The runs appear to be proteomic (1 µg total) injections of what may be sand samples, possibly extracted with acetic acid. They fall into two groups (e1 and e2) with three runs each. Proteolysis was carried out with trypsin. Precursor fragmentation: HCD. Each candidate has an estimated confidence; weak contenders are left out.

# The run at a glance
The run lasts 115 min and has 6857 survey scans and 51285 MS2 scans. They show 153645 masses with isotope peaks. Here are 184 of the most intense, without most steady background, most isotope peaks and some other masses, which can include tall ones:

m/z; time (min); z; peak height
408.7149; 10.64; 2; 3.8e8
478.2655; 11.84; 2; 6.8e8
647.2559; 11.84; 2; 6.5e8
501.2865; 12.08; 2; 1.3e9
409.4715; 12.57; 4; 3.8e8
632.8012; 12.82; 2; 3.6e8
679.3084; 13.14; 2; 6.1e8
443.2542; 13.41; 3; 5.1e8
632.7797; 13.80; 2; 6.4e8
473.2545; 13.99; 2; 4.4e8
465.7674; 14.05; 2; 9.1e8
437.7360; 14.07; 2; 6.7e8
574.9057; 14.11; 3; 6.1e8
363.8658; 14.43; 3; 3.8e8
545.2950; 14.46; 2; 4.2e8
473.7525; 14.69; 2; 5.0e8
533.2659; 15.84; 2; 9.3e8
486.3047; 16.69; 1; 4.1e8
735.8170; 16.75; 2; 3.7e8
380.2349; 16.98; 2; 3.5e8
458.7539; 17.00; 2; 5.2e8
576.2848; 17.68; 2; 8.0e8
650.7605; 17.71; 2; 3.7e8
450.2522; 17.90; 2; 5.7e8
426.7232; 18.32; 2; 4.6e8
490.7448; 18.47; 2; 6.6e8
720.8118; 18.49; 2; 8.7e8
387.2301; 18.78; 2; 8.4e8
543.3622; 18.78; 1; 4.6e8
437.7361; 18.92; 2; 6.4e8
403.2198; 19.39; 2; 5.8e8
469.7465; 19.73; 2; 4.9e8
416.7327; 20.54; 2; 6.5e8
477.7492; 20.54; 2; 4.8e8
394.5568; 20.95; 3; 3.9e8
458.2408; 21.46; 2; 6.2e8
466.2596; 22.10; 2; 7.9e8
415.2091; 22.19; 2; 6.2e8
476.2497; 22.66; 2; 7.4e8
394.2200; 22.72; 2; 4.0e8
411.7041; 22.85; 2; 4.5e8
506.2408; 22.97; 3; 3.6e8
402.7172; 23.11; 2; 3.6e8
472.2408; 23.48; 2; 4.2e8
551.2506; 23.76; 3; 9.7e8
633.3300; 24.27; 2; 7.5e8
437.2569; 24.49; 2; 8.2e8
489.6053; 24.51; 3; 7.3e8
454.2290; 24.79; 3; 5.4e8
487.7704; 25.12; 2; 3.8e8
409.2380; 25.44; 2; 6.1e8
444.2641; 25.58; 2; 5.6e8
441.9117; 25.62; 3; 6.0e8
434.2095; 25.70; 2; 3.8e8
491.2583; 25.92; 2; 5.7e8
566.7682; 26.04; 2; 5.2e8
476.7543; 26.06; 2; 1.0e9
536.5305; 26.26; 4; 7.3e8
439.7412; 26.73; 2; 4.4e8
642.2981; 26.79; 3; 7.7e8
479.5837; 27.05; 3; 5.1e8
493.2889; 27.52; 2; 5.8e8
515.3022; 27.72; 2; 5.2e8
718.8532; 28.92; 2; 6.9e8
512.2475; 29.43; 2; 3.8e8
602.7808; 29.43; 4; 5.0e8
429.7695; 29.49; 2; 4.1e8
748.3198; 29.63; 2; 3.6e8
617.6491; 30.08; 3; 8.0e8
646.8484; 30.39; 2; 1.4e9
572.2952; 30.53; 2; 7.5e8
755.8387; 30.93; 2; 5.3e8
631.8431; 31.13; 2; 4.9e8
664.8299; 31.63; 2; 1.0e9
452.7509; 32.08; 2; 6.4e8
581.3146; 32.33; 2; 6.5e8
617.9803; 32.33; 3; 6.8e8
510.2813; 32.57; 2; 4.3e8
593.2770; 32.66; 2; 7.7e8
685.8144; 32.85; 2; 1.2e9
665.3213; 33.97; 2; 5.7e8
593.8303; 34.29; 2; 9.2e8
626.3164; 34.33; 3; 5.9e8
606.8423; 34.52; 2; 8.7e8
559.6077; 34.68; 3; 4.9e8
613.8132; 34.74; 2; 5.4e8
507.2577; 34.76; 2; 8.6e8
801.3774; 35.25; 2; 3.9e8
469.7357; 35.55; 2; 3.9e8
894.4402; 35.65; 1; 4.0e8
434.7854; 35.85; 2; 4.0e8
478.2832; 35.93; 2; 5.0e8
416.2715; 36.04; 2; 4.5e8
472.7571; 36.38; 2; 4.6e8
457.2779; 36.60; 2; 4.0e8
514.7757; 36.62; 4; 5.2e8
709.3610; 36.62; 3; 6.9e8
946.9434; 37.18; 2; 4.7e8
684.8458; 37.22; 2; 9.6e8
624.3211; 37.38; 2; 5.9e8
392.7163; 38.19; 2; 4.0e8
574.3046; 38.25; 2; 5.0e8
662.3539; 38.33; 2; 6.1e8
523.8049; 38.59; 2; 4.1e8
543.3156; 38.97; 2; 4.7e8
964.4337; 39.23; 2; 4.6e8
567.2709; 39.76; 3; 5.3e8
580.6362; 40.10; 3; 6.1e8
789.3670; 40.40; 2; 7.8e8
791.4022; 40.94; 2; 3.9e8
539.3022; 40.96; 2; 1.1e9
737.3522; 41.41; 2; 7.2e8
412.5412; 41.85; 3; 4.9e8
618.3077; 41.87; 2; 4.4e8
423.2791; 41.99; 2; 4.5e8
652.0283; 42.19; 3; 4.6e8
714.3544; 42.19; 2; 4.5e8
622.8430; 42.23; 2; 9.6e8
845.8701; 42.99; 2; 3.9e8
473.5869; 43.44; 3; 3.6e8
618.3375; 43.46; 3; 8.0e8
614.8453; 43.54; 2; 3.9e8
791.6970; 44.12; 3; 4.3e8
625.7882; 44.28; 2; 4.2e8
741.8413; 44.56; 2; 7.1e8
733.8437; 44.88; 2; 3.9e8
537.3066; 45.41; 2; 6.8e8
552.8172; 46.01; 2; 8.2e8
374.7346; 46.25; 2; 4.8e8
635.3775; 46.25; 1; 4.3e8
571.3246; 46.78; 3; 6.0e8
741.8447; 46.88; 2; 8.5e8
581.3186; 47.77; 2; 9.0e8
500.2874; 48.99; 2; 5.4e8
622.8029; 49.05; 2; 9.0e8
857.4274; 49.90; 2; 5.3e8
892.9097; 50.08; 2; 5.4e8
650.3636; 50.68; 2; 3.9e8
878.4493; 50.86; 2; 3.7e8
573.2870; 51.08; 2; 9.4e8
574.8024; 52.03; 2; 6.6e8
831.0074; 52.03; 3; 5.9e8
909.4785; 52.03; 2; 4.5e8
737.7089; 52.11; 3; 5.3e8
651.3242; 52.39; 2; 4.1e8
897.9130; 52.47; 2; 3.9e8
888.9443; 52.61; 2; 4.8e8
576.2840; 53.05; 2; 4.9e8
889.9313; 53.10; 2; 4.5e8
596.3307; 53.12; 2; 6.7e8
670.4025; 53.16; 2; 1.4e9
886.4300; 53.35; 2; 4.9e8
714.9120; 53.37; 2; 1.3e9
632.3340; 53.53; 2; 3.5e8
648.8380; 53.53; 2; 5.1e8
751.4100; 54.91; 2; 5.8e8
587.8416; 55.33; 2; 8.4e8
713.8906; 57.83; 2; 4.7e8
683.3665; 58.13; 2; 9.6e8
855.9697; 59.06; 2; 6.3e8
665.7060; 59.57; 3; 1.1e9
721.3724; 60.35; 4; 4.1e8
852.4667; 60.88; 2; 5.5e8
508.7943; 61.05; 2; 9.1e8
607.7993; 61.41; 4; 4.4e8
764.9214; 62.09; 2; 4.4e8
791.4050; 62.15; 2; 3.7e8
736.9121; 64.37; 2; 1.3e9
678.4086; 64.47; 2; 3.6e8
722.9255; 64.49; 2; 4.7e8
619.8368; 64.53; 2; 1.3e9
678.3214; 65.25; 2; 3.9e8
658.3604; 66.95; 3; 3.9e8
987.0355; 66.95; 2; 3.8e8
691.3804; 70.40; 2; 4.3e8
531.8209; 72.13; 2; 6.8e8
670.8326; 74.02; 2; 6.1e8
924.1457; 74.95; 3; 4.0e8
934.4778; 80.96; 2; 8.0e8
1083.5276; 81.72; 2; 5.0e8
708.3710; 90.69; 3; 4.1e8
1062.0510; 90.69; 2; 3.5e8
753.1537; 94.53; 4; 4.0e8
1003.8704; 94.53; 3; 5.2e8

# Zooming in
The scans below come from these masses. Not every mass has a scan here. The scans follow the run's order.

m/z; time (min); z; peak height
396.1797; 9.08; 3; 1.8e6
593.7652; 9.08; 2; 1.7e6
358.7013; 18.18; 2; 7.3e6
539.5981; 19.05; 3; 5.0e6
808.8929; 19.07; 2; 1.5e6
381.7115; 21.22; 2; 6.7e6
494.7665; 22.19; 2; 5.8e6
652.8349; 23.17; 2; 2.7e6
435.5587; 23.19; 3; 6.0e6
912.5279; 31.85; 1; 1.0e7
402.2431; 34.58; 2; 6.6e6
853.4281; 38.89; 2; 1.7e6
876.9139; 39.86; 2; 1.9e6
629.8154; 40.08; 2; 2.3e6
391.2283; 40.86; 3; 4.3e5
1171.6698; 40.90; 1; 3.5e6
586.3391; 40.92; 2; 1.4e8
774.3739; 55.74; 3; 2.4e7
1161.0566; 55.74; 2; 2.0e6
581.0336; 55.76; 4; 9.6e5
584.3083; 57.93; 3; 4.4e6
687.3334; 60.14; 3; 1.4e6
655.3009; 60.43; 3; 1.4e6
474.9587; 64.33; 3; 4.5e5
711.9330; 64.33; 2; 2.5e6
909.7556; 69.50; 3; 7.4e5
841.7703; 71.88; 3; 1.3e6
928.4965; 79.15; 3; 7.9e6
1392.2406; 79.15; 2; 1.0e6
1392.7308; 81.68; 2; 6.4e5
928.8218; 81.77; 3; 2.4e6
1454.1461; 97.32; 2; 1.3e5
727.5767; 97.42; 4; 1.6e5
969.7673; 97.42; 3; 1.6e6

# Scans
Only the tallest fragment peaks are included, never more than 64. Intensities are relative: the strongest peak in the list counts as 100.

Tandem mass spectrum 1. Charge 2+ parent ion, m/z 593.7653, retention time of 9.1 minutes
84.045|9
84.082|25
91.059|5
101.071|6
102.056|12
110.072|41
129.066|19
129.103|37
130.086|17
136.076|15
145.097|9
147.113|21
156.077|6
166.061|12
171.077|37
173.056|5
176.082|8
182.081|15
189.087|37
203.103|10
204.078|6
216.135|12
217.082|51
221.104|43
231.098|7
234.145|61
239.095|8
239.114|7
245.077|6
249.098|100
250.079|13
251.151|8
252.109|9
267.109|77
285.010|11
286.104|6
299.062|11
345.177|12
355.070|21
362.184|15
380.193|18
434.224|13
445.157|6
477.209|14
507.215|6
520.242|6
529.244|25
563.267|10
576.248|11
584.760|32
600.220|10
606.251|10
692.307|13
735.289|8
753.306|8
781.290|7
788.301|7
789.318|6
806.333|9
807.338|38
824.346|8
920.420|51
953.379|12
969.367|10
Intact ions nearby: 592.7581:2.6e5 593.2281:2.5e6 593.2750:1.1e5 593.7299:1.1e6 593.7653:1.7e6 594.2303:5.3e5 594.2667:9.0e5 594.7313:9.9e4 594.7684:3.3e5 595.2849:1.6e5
Interpreted peaks: 84.045 [imm(E-H2O)], 84.082 [imm(K-NH3)], 102.056 [a1], 110.072 [imm(H)], 129.103 [y1-H2O], 130.086 [y1-NH3], 147.113 [y1], 189.087 [internal ES-CO], 216.135 [y2-H2O], 217.082 [internal ES], 234.145 [y2], 239.114 [a2], 245.077 [internal DE], 249.098 [b2-H2O], 251.151 [internal HL], 267.109 [b2], 345.177 [y3-H2O], 362.184 [b3-H2O], 380.193 [b3], 434.224 [y4], 445.157 [internal DEEA], 477.209 [b4-H2O], 520.242 [y9-H2O 2+], 529.244 [y9 2+], 563.267 [y5], 584.760 [precursor-H2O 2+], 606.251 [b5-H2O], 692.307 [y6], 735.289 [b6-H2O], 753.306 [b6], 806.333 [b7-H2O], 807.338 [y7], 824.346 [b7], 920.420 [y8], 953.379 [b8]
Candidate sequences:
* EHLDEEAESK | 99%

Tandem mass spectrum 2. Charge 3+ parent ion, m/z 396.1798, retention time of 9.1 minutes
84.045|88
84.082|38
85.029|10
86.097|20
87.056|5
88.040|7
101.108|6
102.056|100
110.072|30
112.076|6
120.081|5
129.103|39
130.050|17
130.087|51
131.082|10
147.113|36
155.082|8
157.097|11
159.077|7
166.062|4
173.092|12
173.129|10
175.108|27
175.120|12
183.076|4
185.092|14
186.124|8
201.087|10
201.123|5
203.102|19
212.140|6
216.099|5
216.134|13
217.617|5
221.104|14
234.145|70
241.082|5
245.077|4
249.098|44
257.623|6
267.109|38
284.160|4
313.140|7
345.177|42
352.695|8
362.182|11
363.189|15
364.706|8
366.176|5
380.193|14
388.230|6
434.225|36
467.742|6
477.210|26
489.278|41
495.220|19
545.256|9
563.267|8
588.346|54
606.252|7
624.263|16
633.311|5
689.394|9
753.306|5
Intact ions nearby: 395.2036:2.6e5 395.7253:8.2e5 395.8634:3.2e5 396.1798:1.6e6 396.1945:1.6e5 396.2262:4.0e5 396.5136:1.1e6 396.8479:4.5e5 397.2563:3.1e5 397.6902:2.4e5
Same neutral mass as scan 1, in a different charge state and at about the same time. Shared peaks include scan 1's b2, b3, b6, y1, y2, y4 and y5.
Interpreted peaks: 84.045 [imm(E-H2O)], 84.082 [imm(K-NH3)], 86.097 [imm(L/I)], 88.040 [imm(D)], 101.108 [imm(K)], 102.056 [a1], 110.072 [imm(H)], 129.103 [y1-H2O], 130.087 [y1-NH3], 147.113 [y1], 173.092 [y3-H2O 2+], 183.076 [internal EA-H2O], 201.087 [internal EA], 216.134 [y2-H2O], 217.617 [y4 2+], 234.145 [y2], 245.077 [internal DE], 249.098 [b2-H2O], 267.109 [b2], 345.177 [y3-H2O], 362.182 [b3-H2O], 363.189 [y3], 366.176 [internal HLD], 380.193 [b3], 434.225 [y4], 477.210 [b4-H2O], 495.220 [b4], 545.256 [y5-H2O], 563.267 [y5], 606.252 [b5-H2O], 624.263 [b5], 753.306 [b6]
Candidate sequences:
* EHLDEEAESK | 99%

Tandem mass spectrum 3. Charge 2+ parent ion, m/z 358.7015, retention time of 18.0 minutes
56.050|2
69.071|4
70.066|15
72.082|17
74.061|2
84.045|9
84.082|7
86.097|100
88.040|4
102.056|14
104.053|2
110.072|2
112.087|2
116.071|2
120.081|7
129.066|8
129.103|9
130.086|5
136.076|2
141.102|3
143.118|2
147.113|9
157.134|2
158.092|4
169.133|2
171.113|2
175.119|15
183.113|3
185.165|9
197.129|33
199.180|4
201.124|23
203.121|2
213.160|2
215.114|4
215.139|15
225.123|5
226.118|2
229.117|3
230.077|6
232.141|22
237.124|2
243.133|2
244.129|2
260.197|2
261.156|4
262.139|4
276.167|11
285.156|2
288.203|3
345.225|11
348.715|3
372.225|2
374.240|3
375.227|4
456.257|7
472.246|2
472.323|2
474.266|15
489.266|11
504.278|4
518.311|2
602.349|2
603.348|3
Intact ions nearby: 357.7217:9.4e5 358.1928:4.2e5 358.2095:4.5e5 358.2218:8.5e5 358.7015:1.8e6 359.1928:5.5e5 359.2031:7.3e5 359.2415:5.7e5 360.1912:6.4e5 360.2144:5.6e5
Interpreted peaks: 72.082 [imm(V)], 84.082 [imm(K-NH3)], 86.097 [imm(L/I)], 88.040 [imm(D)], 129.103 [y1-H2O], 130.086 [y1-NH3], 147.113 [y1], 260.197 [y2], 375.227 [y3], 602.349 [y6]
Candidate sequences:
* NGVADIK | 30%
* NLGDGLK | 25%
* another sequence or form | 45%
More than one peptide fits the precursor and some of the fragments.

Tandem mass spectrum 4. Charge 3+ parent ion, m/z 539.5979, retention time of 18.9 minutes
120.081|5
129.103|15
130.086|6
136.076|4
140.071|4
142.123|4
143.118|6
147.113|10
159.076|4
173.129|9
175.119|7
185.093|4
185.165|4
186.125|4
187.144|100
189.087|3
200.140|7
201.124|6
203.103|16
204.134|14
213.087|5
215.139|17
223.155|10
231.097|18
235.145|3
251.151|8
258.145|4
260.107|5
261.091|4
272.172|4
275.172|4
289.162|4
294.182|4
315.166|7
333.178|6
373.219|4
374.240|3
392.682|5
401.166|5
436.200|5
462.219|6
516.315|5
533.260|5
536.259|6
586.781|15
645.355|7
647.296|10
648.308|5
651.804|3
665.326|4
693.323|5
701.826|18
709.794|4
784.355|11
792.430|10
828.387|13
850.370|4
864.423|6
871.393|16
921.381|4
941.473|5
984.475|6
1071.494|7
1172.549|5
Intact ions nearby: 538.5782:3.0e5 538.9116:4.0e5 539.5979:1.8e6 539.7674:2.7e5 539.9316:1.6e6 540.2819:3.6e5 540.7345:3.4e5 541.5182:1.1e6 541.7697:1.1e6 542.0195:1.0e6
Interpreted peaks: 129.103 [y1-H2O], 130.086 [y1-NH3], 147.113 [y1], 173.129 [internal SL-CO], 186.125 [y2-H2O], 187.144 [a2], 189.087 [internal TS], 201.124 [internal SL], 203.103 [internal TE-CO], 204.134 [y2], 213.087 [internal TE-H2O], 215.139 [b2], 231.097 [internal TE], 315.166 [y3-H2O], 333.178 [y3], 392.682 [y7 2+], 436.200 [y8 2+], 462.219 [y4], 533.260 [y5], 536.259 [y10 2+], 586.781 [y11 2+], 647.296 [y6], 701.826 [y13 2+], 784.355 [y7], 871.393 [y8], 984.475 [y9], 1071.494 [y10], 1172.549 [y11]
Candidate sequences:
* TLTETSLSHNAEEGK | 99%
Probable co-eluting peptide: ASQFEAAVQK (2+, m/z 539.78): 159.076 [b2], 275.172 [y2], 374.240 [y3], 516.315 [y5], 645.355 [y6], 792.430 [y7]

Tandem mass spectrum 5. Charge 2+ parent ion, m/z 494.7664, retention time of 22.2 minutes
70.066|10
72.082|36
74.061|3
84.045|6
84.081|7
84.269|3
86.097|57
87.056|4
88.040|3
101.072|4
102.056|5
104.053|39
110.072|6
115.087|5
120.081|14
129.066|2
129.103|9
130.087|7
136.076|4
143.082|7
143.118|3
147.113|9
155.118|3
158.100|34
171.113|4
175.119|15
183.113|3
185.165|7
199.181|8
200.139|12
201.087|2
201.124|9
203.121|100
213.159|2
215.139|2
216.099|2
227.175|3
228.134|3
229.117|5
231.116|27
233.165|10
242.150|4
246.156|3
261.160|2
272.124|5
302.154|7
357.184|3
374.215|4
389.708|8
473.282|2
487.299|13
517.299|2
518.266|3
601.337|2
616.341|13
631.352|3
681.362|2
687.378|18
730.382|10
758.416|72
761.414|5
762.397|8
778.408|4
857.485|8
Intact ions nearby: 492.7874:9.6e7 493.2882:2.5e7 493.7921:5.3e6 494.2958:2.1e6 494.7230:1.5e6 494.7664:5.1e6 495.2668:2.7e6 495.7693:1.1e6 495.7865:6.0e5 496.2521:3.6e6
Interpreted peaks: 72.082 [imm(V)], 84.045 [imm(E-H2O)], 86.097 [imm(L/I)], 101.072 [imm(Q)], 102.056 [imm(E)], 104.053 [imm(M)], 115.087 [internal AA-CO], 143.082 [internal AA], 143.118 [internal VA-CO], 171.113 [internal VA], 175.119 [y1], 201.087 [internal AE], 203.121 [a2], 231.116 [b2], 242.150 [internal LQ], 246.156 [y2], 272.124 [internal AAE], 302.154 [b3], 374.215 [y3], 487.299 [y4], 616.341 [y5], 687.378 [y6], 758.416 [y7], 857.485 [y8]
Candidate sequences:
* MVAAELQAR | 99%

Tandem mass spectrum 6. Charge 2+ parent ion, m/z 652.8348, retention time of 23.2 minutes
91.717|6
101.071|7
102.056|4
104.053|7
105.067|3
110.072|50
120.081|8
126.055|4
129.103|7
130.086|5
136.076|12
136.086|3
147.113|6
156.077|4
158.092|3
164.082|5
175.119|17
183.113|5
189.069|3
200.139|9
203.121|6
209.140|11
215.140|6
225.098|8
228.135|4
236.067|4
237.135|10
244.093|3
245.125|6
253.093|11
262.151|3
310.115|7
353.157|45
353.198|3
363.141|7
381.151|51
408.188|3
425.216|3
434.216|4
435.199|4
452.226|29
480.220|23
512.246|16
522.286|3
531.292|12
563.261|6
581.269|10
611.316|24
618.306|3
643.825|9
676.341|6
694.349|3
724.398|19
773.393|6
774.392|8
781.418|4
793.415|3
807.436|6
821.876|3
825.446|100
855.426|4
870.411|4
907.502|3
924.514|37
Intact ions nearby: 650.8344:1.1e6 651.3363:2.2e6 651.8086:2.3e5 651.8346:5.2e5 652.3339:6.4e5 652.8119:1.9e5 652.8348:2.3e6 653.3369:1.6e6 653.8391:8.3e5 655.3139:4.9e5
Interpreted peaks: 101.071 [a2], 110.072 [imm(H)], 136.076 [imm(Y)], 158.092 [y1-NH3], 175.119 [y1], 209.140 [internal HV-CO], 215.140 [internal TI], 225.098 [internal DH-CO], 237.135 [internal HV], 244.093 [b3], 245.125 [y2-NH3], 253.093 [internal DH], 262.151 [y2], 310.115 [internal GDH], 353.157 [a4], 363.141 [b4-H2O], 381.151 [b4], 408.188 [y3-NH3], 425.216 [y3], 452.226 [a5], 480.220 [b5], 512.246 [y4], 522.286 [y9-H2O 2+], 531.292 [y9 2+], 563.261 [b6-H2O], 581.269 [b6], 611.316 [y5], 643.825 [precursor-H2O 2+], 676.341 [b7-H2O], 694.349 [b7], 724.398 [y6], 793.415 [b8], 807.436 [y7-H2O], 825.446 [y7], 924.514 [y8]
Candidate sequences:
* AGDHVTIVSYSR | 99%

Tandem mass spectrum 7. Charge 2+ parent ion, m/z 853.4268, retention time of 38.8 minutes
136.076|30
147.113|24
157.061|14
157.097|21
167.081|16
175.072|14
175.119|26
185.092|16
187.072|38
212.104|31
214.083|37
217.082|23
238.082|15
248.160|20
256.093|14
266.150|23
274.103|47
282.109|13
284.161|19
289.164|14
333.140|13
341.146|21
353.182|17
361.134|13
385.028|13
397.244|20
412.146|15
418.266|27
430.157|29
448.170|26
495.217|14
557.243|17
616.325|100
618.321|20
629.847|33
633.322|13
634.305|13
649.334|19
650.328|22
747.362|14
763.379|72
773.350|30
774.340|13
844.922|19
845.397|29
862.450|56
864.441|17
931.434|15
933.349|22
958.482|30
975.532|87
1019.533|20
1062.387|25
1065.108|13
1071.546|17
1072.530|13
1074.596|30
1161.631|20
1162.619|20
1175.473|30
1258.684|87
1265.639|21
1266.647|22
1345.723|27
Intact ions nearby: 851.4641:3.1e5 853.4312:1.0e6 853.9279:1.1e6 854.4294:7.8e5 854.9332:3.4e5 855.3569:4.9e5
Interpreted peaks: 147.113 [y1], 157.061 [b2-H2O], 175.072 [b2], 214.083 [b3-H2O], 248.160 [y2], 256.093 [internal SGE-H2O], 266.150 [internal PSV-H2O], 274.103 [internal SGE], 284.161 [internal PSV], 333.140 [a4], 361.134 [b4], 397.244 [internal PSVL], 418.266 [y4], 430.157 [b5-H2O], 448.170 [b5], 629.847 [y12 2+], 649.334 [y6], 763.379 [y7], 844.922 [precursor-NH3 2+], 862.450 [y8], 975.532 [y9], 1074.596 [y10], 1161.631 [y11], 1258.684 [y12], 1345.723 [y13]
Candidate sequences:
* SSGESPSVLVNC[Carbamidomethyl]AGITK | 99%

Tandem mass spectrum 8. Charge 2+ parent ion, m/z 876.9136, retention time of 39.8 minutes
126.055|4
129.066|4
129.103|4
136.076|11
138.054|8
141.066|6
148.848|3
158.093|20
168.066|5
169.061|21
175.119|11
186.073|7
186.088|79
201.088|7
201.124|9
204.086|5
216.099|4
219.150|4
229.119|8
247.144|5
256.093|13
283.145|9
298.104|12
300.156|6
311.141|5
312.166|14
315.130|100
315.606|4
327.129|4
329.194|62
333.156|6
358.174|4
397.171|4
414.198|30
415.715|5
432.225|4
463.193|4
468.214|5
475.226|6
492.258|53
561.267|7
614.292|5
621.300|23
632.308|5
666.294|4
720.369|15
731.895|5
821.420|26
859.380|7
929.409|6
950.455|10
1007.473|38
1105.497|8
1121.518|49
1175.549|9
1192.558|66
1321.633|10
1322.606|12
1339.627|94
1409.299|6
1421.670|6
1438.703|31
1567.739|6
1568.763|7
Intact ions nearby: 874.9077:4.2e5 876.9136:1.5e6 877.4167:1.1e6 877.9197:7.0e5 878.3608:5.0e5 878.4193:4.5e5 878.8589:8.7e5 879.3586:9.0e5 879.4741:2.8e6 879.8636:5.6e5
Interpreted peaks: 136.076 [imm(Y)], 158.093 [a2], 169.061 [b2-NH3], 175.119 [y1], 186.088 [b2], 201.088 [internal AE], 201.124 [internal TV], 219.150 [internal VF-CO], 229.119 [internal EV], 247.144 [internal VF], 298.104 [b3-NH3], 300.156 [internal AEV], 312.166 [y3-NH3], 315.130 [b3], 329.194 [y3], 333.156 [internal FAN], 397.171 [b4-NH3], 414.198 [b4], 432.225 [internal VFAN], 475.226 [y4-NH3], 492.258 [y4], 561.267 [b5], 614.292 [b6-H2O], 621.300 [y5], 632.308 [b6], 720.369 [y6], 821.420 [y7], 950.455 [y8], 1007.473 [y9], 1121.518 [y10], 1192.558 [y11], 1321.633 [y12-H2O], 1322.606 [y12-NH3], 1339.627 [y12], 1421.670 [y13-NH3], 1438.703 [y13], 1567.739 [y14]
Candidate sequences:
* NAEVFANGETVEYPGR | 99%

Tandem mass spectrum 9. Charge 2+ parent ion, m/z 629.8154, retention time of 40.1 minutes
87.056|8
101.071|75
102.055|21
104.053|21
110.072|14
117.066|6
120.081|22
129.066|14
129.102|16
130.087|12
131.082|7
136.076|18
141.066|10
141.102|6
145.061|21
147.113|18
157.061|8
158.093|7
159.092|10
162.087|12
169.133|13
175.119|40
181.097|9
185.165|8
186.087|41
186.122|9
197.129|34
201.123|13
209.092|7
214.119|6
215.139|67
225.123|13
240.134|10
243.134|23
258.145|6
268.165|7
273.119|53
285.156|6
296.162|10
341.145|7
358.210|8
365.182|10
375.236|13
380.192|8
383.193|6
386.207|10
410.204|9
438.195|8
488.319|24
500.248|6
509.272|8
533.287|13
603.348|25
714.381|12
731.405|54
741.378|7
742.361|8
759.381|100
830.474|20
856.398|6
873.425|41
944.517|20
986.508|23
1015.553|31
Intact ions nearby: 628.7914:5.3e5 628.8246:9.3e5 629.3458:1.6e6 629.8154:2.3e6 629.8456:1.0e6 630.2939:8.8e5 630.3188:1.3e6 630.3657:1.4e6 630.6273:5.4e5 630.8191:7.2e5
Interpreted peaks: 87.056 [imm(N)], 101.071 [imm(Q)], 102.055 [imm(E)], 104.053 [imm(M)], 117.066 [a2], 145.061 [b2], 158.093 [y1-NH3], 175.119 [y1], 273.119 [b3], 341.145 [internal NPE], 358.210 [a4], 380.192 [y6 2+], 386.207 [b4], 500.248 [b5], 533.287 [y4], 741.378 [y6-H2O], 742.361 [y6-NH3], 759.381 [y6], 856.398 [y7-NH3], 873.425 [y7], 986.508 [y8]
Candidate sequences:
* SGQLNPENMLR | 99%

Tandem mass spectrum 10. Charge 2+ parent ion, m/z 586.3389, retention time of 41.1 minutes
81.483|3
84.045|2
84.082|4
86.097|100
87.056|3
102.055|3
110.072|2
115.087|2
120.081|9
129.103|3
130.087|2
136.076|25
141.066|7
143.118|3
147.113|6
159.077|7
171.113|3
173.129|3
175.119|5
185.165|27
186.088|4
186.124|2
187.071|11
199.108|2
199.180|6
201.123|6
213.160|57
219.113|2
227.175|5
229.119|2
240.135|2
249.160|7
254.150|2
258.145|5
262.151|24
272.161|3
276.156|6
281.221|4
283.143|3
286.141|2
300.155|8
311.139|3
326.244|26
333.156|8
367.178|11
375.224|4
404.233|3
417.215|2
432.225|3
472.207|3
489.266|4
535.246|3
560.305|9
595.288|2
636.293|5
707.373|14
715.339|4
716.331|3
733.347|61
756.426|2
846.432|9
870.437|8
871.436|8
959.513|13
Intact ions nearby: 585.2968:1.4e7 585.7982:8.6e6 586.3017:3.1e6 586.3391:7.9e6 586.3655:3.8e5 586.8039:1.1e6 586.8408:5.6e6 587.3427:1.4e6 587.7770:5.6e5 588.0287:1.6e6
Interpreted peaks: 86.097 [imm(L/I)], 141.066 [internal SA-H2O], 159.077 [internal SA], 171.113 [internal PT-CO], 175.119 [y1], 185.165 [a2], 199.108 [internal PT], 199.180 [internal LL-CO], 213.160 [b2], 227.175 [internal LL], 262.151 [y2], 286.141 [internal PTS], 326.244 [b3], 367.178 [y7 2+], 472.207 [internal PTSAD], 535.246 [y5], 636.293 [y6], 715.339 [y7-H2O], 733.347 [y7], 846.432 [y8], 959.513 [y9]
Candidate sequences:
* LVLLPTSADSR | 99%
Probable co-eluting peptide: ADLYFANVEK (2+, m/z 585.30): 147.113 [y1], 187.071 [b2], 276.156 [y2], 300.155 [b3], 375.224 [y3], 489.266 [y4], 560.305 [y5], 707.373 [y6], 870.437 [y7]

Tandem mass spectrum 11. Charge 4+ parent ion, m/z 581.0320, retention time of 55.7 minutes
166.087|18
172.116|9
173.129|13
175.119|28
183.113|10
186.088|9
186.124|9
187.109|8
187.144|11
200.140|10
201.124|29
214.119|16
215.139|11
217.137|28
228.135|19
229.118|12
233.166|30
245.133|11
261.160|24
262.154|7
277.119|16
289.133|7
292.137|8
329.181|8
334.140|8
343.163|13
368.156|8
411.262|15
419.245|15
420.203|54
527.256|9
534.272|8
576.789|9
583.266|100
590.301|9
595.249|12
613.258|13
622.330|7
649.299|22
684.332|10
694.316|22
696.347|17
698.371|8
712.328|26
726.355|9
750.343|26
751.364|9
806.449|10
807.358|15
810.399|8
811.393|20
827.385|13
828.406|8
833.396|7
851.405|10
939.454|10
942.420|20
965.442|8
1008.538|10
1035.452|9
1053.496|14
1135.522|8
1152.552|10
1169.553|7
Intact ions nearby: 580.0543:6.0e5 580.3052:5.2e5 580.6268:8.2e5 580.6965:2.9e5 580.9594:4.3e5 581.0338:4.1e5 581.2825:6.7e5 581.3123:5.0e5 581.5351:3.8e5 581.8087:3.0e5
Interpreted peaks: 173.129 [internal TV-CO], 175.119 [y1], 183.113 [internal TV-H2O], 186.124 [internal NV-CO], 200.140 [internal VQ-CO], 201.124 [internal TV], 214.119 [internal NV], 217.137 [internal MI-CO], 228.135 [internal VQ], 229.118 [internal ID], 245.133 [internal MI], 289.133 [y2-NH3], 292.137 [y5 2+], 343.163 [internal NID], 368.156 [b3], 420.203 [y4], 527.256 [b10 2+], 576.789 [b11 2+], 583.266 [y5], 595.249 [b6-H2O], 613.258 [b6], 684.332 [a7], 694.316 [b7-H2O], 696.347 [y6], 712.328 [b7], 811.393 [b8], 827.385 [y7], 939.454 [b9], 942.420 [y8], 1053.496 [b10], 1152.552 [b11], 1169.553 [y10]
Candidate sequences:
* TEHGSTVVQNVNIDMIYGGMR | 99%

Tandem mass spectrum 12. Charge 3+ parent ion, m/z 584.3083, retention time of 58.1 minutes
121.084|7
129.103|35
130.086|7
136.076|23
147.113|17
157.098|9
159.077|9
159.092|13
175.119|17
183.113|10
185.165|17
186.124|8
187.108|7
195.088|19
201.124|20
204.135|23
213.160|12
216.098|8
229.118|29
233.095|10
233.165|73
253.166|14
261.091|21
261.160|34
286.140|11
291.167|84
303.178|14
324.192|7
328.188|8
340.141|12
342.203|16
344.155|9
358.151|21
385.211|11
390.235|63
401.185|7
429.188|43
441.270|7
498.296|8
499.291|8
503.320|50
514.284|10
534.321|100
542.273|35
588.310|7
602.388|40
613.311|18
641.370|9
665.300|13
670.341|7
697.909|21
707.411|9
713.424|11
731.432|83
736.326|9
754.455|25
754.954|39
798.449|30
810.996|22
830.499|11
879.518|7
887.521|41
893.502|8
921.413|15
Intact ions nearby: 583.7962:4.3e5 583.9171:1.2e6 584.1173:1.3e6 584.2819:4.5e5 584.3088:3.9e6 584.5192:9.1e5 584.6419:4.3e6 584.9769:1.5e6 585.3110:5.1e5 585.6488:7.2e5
Interpreted peaks: 129.103 [y1-H2O], 130.086 [y1-NH3], 147.113 [y1], 157.098 [internal GV], 185.165 [internal VI-CO], 186.124 [y2-H2O], 187.108 [y2-NH3], 201.124 [internal VE-CO], 204.135 [y2], 213.160 [internal VI], 216.098 [internal SGA], 229.118 [internal VE], 233.095 [internal ME-CO], 233.165 [a2], 261.091 [internal ME], 261.160 [b2], 286.140 [internal GVE], 291.167 [y3], 324.192 [internal EVI-H2O], 328.188 [internal VEV], 342.203 [internal EVI], 344.155 [internal SGAQ], 385.211 [internal GVEV], 390.235 [y4], 441.270 [internal VEVI], 499.291 [y10-H2O 2+], 503.320 [y5], 602.388 [y6], 665.300 [b6], 713.424 [y7-H2O], 731.432 [y7], 830.499 [y8], 887.521 [y9], 921.413 [b9]
Candidate sequences:
* FIMESGAQGVEVIVSGK | 99%

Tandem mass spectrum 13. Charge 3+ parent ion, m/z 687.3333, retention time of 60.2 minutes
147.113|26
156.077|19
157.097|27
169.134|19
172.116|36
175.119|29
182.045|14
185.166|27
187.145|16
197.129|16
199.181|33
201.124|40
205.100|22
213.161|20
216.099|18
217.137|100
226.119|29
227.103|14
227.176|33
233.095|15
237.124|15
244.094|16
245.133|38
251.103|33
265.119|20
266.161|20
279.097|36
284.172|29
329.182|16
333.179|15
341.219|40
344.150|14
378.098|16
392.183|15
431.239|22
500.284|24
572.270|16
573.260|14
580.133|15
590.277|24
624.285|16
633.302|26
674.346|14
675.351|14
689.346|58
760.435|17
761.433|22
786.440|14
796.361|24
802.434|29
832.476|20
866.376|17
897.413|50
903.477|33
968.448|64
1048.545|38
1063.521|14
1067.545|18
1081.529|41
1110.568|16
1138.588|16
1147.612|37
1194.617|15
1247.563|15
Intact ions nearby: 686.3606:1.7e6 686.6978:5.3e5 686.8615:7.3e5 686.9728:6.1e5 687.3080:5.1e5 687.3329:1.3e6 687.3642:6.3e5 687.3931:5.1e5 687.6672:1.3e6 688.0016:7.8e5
Interpreted peaks: 147.113 [y1], 217.137 [a2], 245.133 [b2], 266.161 [y2-H2O], 284.172 [y2], 329.182 [internal SQL], 392.183 [internal LYD], 431.239 [y3], 633.302 [y5], 796.361 [y6], 866.376 [b7], 897.413 [y7], 968.448 [y8], 1063.521 [y9-H2O], 1081.529 [y9], 1194.617 [y10]
Candidate sequences:
* MLYDQSQLLATYSDFHK | 99%

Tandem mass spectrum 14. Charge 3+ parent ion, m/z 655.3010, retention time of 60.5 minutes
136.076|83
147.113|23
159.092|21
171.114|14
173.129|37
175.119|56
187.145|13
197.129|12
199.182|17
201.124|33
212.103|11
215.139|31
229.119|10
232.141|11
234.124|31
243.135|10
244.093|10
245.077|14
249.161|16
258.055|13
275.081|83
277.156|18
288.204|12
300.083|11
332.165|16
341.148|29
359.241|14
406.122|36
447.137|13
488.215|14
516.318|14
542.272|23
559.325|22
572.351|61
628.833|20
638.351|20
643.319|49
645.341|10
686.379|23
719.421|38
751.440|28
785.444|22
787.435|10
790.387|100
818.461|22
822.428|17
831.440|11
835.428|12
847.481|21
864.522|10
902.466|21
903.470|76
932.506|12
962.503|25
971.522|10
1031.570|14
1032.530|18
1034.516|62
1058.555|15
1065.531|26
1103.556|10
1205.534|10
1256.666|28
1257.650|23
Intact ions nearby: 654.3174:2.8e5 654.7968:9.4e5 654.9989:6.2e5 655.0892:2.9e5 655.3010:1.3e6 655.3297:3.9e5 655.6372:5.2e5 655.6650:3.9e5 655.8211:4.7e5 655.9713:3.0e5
Interpreted peaks: 159.092 [imm(W)], 175.119 [y1], 234.124 [a2], 288.204 [y2], 628.833 [y10 2+], 686.379 [y5], 785.444 [y6], 971.522 [y7], 1058.555 [y8], 1256.666 [y10]
Candidate sequences:
* NFDGNC[Carbamidomethyl]PTSWVNHFIR | 90%

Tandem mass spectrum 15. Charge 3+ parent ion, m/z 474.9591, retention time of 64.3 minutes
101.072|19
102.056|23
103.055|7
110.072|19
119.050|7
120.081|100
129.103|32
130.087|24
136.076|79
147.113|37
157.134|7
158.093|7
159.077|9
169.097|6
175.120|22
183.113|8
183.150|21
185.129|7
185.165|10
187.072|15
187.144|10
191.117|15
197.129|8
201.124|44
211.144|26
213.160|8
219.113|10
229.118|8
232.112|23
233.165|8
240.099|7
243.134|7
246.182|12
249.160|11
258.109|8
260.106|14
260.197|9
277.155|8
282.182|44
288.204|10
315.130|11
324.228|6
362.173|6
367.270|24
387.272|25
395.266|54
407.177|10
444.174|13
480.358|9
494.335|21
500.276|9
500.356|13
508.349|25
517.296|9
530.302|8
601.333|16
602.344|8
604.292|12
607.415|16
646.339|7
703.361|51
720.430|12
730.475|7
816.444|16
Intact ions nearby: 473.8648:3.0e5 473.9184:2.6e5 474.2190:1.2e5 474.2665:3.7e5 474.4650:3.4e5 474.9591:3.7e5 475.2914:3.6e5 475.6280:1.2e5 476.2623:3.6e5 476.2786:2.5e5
Interpreted peaks: 101.072 [imm(Q)], 102.056 [imm(E)], 129.103 [y1-H2O], 130.087 [y1-NH3], 147.113 [y1], 183.150 [a2], 211.144 [b2], 260.197 [y2], 282.182 [internal PLA], 315.130 [internal GEQ], 324.228 [b3], 367.270 [a4], 395.266 [b4], 444.174 [internal GEQE], 480.358 [a5], 494.335 [internal PLAIV], 500.276 [y4-NH3], 508.349 [b5], 517.296 [y4], 607.415 [b6], 646.339 [y5], 703.361 [y6], 816.444 [y7]
Candidate sequences:
* IPLAIVIGEQELK | 99%

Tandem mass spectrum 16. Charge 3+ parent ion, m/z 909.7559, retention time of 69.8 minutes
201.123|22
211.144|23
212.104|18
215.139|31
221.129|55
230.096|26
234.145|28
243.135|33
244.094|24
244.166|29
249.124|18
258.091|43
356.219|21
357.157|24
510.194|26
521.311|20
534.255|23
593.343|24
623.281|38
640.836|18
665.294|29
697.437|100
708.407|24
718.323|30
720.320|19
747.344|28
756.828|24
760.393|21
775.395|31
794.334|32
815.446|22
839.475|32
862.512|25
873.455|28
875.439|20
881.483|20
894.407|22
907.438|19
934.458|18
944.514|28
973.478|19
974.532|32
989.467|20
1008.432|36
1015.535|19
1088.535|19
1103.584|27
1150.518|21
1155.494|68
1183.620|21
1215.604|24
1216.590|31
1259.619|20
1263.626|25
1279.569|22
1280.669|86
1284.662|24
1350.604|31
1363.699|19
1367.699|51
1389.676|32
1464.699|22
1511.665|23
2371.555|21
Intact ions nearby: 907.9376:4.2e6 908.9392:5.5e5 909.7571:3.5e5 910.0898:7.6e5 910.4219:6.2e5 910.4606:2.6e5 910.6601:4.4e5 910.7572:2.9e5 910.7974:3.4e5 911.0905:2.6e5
Interpreted peaks: 234.145 [y2], 534.255 [y5], 665.294 [y6], 794.334 [y7], 873.455 [b10], 1008.432 [y9], 1155.494 [y10], 1215.604 [b13], 1511.665 [y13]
Candidate sequences:
* AFGAGLEGGIVNEPC[Carbamidomethyl]VFDVEMNGESK picked at isotope +1 | 90%

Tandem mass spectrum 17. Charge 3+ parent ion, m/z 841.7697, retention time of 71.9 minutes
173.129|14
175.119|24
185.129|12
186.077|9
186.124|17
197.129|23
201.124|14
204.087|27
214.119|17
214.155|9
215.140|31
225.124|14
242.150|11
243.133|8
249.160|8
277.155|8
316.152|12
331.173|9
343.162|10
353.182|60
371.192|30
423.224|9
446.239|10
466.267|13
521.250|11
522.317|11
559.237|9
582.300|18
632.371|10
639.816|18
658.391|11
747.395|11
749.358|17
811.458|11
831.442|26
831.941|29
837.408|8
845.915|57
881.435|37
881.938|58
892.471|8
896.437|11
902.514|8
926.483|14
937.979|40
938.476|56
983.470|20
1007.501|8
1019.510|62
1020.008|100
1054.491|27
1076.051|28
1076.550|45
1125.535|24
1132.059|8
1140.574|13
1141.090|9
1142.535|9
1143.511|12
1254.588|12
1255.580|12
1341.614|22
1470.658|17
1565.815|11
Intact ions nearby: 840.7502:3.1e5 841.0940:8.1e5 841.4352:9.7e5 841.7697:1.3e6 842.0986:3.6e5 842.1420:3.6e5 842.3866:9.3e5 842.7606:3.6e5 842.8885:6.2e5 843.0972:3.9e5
Interpreted peaks: 175.119 [y1], 215.140 [a2], 225.124 [b2-H2O], 243.133 [b2], 316.152 [internal TVD], 353.182 [b3-H2O], 371.192 [b3], 466.267 [b4-H2O], 582.300 [y9 2+], 639.816 [y10 2+], 837.408 [y14-NH3 2+], 845.915 [y14 2+], 881.435 [y15 2+], 881.938 [y15 2+ 13C], 892.471 [y7], 937.979 [y16 2+], 938.476 [y16 2+ 13C], 1007.501 [y8], 1019.510 [y17 2+], 1020.008 [y17 2+ 13C], 1076.051 [y18 2+], 1076.550 [y18 2+ 13C]
Candidate sequences:
* EIQIYLAPTVDDRDVWLSTMR picked at isotope +2 | 99%

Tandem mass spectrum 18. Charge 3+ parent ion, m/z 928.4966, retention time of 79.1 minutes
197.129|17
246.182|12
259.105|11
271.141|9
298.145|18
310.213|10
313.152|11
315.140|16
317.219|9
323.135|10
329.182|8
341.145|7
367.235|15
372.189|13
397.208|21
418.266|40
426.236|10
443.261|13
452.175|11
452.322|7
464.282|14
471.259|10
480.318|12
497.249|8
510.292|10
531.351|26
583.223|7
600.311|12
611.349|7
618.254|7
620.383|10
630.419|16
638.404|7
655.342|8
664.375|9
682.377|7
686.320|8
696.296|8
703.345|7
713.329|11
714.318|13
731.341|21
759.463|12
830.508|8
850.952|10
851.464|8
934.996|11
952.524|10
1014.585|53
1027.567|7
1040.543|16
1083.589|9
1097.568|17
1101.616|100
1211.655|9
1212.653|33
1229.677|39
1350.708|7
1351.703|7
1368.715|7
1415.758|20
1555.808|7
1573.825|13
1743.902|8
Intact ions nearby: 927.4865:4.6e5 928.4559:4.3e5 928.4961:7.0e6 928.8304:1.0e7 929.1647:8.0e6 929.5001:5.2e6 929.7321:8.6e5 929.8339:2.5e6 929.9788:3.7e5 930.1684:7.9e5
Interpreted peaks: 197.129 [internal PV], 246.182 [y2], 259.105 [internal SNG], 271.141 [internal NGV], 310.213 [internal PVI], 317.219 [y3], 329.182 [internal GLGT], 367.235 [internal PVIG], 372.189 [b4], 397.208 [internal PAEV], 418.266 [y4], 443.261 [a5], 464.282 [y9 2+], 471.259 [b5], 480.318 [internal PVIGL], 510.292 [internal PAEVI], 531.351 [y5], 630.419 [y6], 703.345 [a7], 713.329 [b7-H2O], 714.318 [b7-NH3], 731.341 [b7], 759.463 [y7], 1014.585 [y10], 1040.543 [b10], 1097.568 [b11], 1101.616 [y11], 1211.655 [y12-H2O], 1212.653 [y12-NH3], 1229.677 [y12], 1350.708 [b14-H2O], 1351.703 [b14-NH3], 1368.715 [b14], 1415.758 [y13], 1555.808 [y15-H2O], 1573.825 [y15]
Candidate sequences:
* LSNGVEMPVIGLGTWQSSPAEVITAVK | 99%

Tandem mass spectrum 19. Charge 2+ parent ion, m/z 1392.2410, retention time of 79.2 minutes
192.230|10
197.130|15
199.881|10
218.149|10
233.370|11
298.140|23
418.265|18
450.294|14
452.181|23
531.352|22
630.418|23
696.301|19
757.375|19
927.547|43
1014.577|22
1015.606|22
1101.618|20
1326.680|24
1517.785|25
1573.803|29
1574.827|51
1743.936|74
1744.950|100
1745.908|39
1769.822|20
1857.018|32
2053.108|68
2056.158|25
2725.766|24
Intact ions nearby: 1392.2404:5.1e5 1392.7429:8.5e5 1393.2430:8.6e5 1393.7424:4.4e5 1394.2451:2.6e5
The same neutral mass as scan 18, at another charge and at about the same time. Shared peaks include that scan's y4, y5, y6, y10, y11 and y15.
Interpreted peaks: 197.130 [internal PV], 298.140 [b3-NH3], 418.265 [y4], 531.352 [y5], 630.418 [y6], 927.547 [y9], 1014.577 [y10], 1101.618 [y11], 1326.680 [y26-H2O 2+], 1573.803 [y15], 1743.936 [y17], 1744.950 [y17 13C], 1857.018 [y18], 2053.108 [y20]
Candidate sequences:
* LSNGVEMPVIGLGTWQSSPAEVITAVK | 90%

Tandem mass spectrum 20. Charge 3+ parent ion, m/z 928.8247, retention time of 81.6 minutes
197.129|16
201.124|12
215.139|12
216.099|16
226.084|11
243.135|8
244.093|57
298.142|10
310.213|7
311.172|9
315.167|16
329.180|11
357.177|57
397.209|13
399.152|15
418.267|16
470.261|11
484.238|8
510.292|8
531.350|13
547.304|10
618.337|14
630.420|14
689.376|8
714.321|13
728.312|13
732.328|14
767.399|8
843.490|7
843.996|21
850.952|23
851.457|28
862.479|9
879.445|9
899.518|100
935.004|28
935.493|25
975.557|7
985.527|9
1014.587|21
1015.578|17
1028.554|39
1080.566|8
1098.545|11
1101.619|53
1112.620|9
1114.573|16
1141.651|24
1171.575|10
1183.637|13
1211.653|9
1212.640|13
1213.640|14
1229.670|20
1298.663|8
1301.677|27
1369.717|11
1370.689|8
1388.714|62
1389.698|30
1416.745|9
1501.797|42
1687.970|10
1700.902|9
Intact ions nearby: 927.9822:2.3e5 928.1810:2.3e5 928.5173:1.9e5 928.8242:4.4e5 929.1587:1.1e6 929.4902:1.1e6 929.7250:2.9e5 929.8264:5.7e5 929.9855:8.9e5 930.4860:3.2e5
Against scan 18, the neutral mass is about 0.98 Da heavier. Shared peaks include that scan's y4, y5, y6, y10, y11 and y12. Moved by the same mass: that scan's b7 to 732.328, b11 to 1098.545, b14 to 1369.717.
Interpreted peaks: 201.124 [b2], 298.142 [b3-H2O], 418.267 [y4], 531.350 [y5], 630.420 [y6], 714.321 [b7-H2O], 732.328 [b7], 1014.587 [y10], 1098.545 [b11], 1101.619 [y11], 1183.637 [a12], 1211.653 [b12], 1212.640 [y12-NH3], 1213.640 [y12-NH3 13C], 1229.670 [y12], 1369.717 [b14]
Candidate sequences:
* LSN[Deamidated]GVEMPVIGLGTWQSSPAEVITAVK | 70%
* another sequence or form | 30%

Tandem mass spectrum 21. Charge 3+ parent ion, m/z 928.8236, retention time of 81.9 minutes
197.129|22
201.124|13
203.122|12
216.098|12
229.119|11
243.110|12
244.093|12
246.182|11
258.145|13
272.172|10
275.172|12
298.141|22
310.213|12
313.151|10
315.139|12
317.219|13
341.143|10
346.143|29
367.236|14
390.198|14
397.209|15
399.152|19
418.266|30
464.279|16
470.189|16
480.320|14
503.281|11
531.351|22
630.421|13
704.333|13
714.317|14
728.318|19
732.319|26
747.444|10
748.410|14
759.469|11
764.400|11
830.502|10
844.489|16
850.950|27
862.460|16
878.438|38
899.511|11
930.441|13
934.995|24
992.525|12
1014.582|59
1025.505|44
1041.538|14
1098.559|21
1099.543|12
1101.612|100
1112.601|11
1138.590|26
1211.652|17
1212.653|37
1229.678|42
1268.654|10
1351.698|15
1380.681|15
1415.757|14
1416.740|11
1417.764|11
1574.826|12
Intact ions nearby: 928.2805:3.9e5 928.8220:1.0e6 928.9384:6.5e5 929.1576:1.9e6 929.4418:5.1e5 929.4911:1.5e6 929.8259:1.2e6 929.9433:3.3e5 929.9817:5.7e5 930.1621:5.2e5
Against scan 18, the neutral mass is about 0.98 Da heavier. Shared peaks include scan 18's y5, y6, y7, y9 2+, y10, y11, y12 and y13. Shifted by that mass: that scan's b7 to 732.319, b10 to 1041.538, b11 to 1098.559.
Interpreted peaks: 197.129 [internal PV], 201.124 [b2], 216.098 [internal QS], 229.119 [internal VE], 246.182 [y2], 298.141 [b3-H2O], 310.213 [internal PVI], 317.219 [y3], 367.236 [internal PVIG], 397.209 [internal PAEV], 418.266 [y4], 464.279 [y9 2+], 480.320 [internal PVIGL], 531.351 [y5], 630.421 [y6], 704.333 [a7], 714.317 [b7-H2O], 732.319 [b7], 759.469 [y7], 830.502 [y8], 1014.582 [y10], 1041.538 [b10], 1098.559 [b11], 1101.612 [y11], 1211.652 [b12], 1212.653 [y12-NH3], 1229.678 [y12], 1268.654 [b13], 1351.698 [b14-H2O], 1415.757 [y13]
Candidate sequences:
* LSN[Deamidated]GVEMPVIGLGTWQSSPAEVITAVK | 95%

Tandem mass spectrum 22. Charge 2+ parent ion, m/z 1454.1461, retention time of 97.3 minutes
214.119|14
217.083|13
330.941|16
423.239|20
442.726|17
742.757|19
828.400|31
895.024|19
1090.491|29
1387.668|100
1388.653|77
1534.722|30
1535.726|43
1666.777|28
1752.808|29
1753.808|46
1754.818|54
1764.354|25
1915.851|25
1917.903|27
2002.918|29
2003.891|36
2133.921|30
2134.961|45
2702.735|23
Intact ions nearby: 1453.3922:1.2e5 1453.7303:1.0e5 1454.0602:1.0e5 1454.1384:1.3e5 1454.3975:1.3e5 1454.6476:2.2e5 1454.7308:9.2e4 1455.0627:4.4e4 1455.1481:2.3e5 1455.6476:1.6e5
Interpreted peaks: 423.239 [y3], 828.400 [y6], 1090.491 [y8], 1387.668 [y11], 1534.722 [y12], 1535.726 [y12 13C], 1752.808 [y14], 1753.808 [y14 13C], 1754.818 [y14 13C2], 1915.851 [y15], 2002.918 [y16], 2133.921 [y17]
Candidate sequences:
* TLSEEDVMSYSMFPTVFDEFETFR | 90%

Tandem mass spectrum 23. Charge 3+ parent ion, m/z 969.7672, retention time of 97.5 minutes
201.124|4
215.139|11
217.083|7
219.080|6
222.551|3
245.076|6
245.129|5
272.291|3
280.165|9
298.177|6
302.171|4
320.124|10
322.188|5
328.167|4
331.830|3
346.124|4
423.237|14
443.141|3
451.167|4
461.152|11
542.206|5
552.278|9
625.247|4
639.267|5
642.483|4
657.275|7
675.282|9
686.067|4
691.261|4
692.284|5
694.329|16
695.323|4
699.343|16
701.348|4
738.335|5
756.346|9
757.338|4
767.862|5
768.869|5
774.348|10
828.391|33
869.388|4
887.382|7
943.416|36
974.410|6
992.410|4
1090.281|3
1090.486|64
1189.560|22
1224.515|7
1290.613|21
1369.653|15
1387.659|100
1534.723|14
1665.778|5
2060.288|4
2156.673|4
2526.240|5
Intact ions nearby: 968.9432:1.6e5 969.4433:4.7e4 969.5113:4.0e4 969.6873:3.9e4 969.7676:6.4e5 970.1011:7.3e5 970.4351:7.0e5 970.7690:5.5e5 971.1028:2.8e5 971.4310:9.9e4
The same neutral mass as scan 22, in a different charge state and at about the same time. Shared peaks include that scan's y3, y6, y8, y11 and y12.
Interpreted peaks: 201.124 [internal LS], 215.139 [b2], 217.083 [internal SE], 219.080 [internal MS], 245.076 [internal ED], 245.129 [internal FP], 280.165 [internal PTV-H2O], 298.177 [internal PTV], 302.171 [b3], 322.188 [y2], 346.124 [internal SEE], 423.237 [y3], 461.152 [internal SEED], 552.278 [y4], 657.275 [b6-H2O], 675.282 [b6], 694.329 [y11 2+], 699.343 [y5], 756.346 [b7-H2O], 767.862 [y12 2+], 774.348 [b7], 828.391 [y6], 887.382 [b8-H2O], 943.416 [y7], 974.410 [b9-H2O], 992.410 [b9], 1090.486 [y8], 1189.560 [y9], 1224.515 [b11-H2O], 1290.613 [y10], 1369.653 [y11-H2O], 1387.659 [y11], 1534.723 [y12], 1665.778 [y13]
Candidate sequences:
* TLSEEDVMSYSMFPTVFDEFETFR | 99%

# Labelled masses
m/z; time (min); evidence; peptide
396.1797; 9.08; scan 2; EHLDEEAESK
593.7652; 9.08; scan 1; EHLDEEAESK
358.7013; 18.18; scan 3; NGVADIK (only a guess)
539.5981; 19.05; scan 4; TLTETSLSHNAEEGK
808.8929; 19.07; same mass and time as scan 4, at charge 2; TLTETSLSHNAEEGK
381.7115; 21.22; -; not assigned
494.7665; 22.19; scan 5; MVAAELQAR
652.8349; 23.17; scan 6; AGDHVTIVSYSR
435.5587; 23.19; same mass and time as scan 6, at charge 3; AGDHVTIVSYSR
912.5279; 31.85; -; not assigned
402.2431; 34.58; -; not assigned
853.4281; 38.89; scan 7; SSGESPSVLVNC[Carbamidomethyl]AGITK
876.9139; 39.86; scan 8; NAEVFANGETVEYPGR
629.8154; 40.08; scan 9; SGQLNPENMLR
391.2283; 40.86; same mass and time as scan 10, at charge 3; LVLLPTSADSR
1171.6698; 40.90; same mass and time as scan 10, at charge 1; LVLLPTSADSR
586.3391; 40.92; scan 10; LVLLPTSADSR
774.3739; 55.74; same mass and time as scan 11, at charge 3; TEHGSTVVQNVNIDMIYGGMR
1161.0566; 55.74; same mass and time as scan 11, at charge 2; TEHGSTVVQNVNIDMIYGGMR
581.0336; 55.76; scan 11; TEHGSTVVQNVNIDMIYGGMR
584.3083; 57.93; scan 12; FIMESGAQGVEVIVSGK
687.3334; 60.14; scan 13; MLYDQSQLLATYSDFHK
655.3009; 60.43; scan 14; NFDGNC[Carbamidomethyl]PTSWVNHFIR
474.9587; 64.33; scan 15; IPLAIVIGEQELK
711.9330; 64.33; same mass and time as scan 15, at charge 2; IPLAIVIGEQELK
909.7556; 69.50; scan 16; AFGAGLEGGIVNEPC[Carbamidomethyl]VFDVEMNGESK picked at isotope +1
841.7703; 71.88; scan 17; EIQIYLAPTVDDRDVWLSTMR picked at isotope +2
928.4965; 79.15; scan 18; LSNGVEMPVIGLGTWQSSPAEVITAVK
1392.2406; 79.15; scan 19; LSNGVEMPVIGLGTWQSSPAEVITAVK
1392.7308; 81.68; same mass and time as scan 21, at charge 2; LSN[Deamidated]GVEMPVIGLGTWQSSPAEVITAVK
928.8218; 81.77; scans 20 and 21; LSN[Deamidated]GVEMPVIGLGTWQSSPAEVITAVK
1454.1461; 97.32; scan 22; TLSEEDVMSYSMFPTVFDEFETFR
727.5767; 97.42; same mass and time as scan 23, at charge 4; TLSEEDVMSYSMFPTVFDEFETFR
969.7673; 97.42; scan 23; TLSEEDVMSYSMFPTVFDEFETFR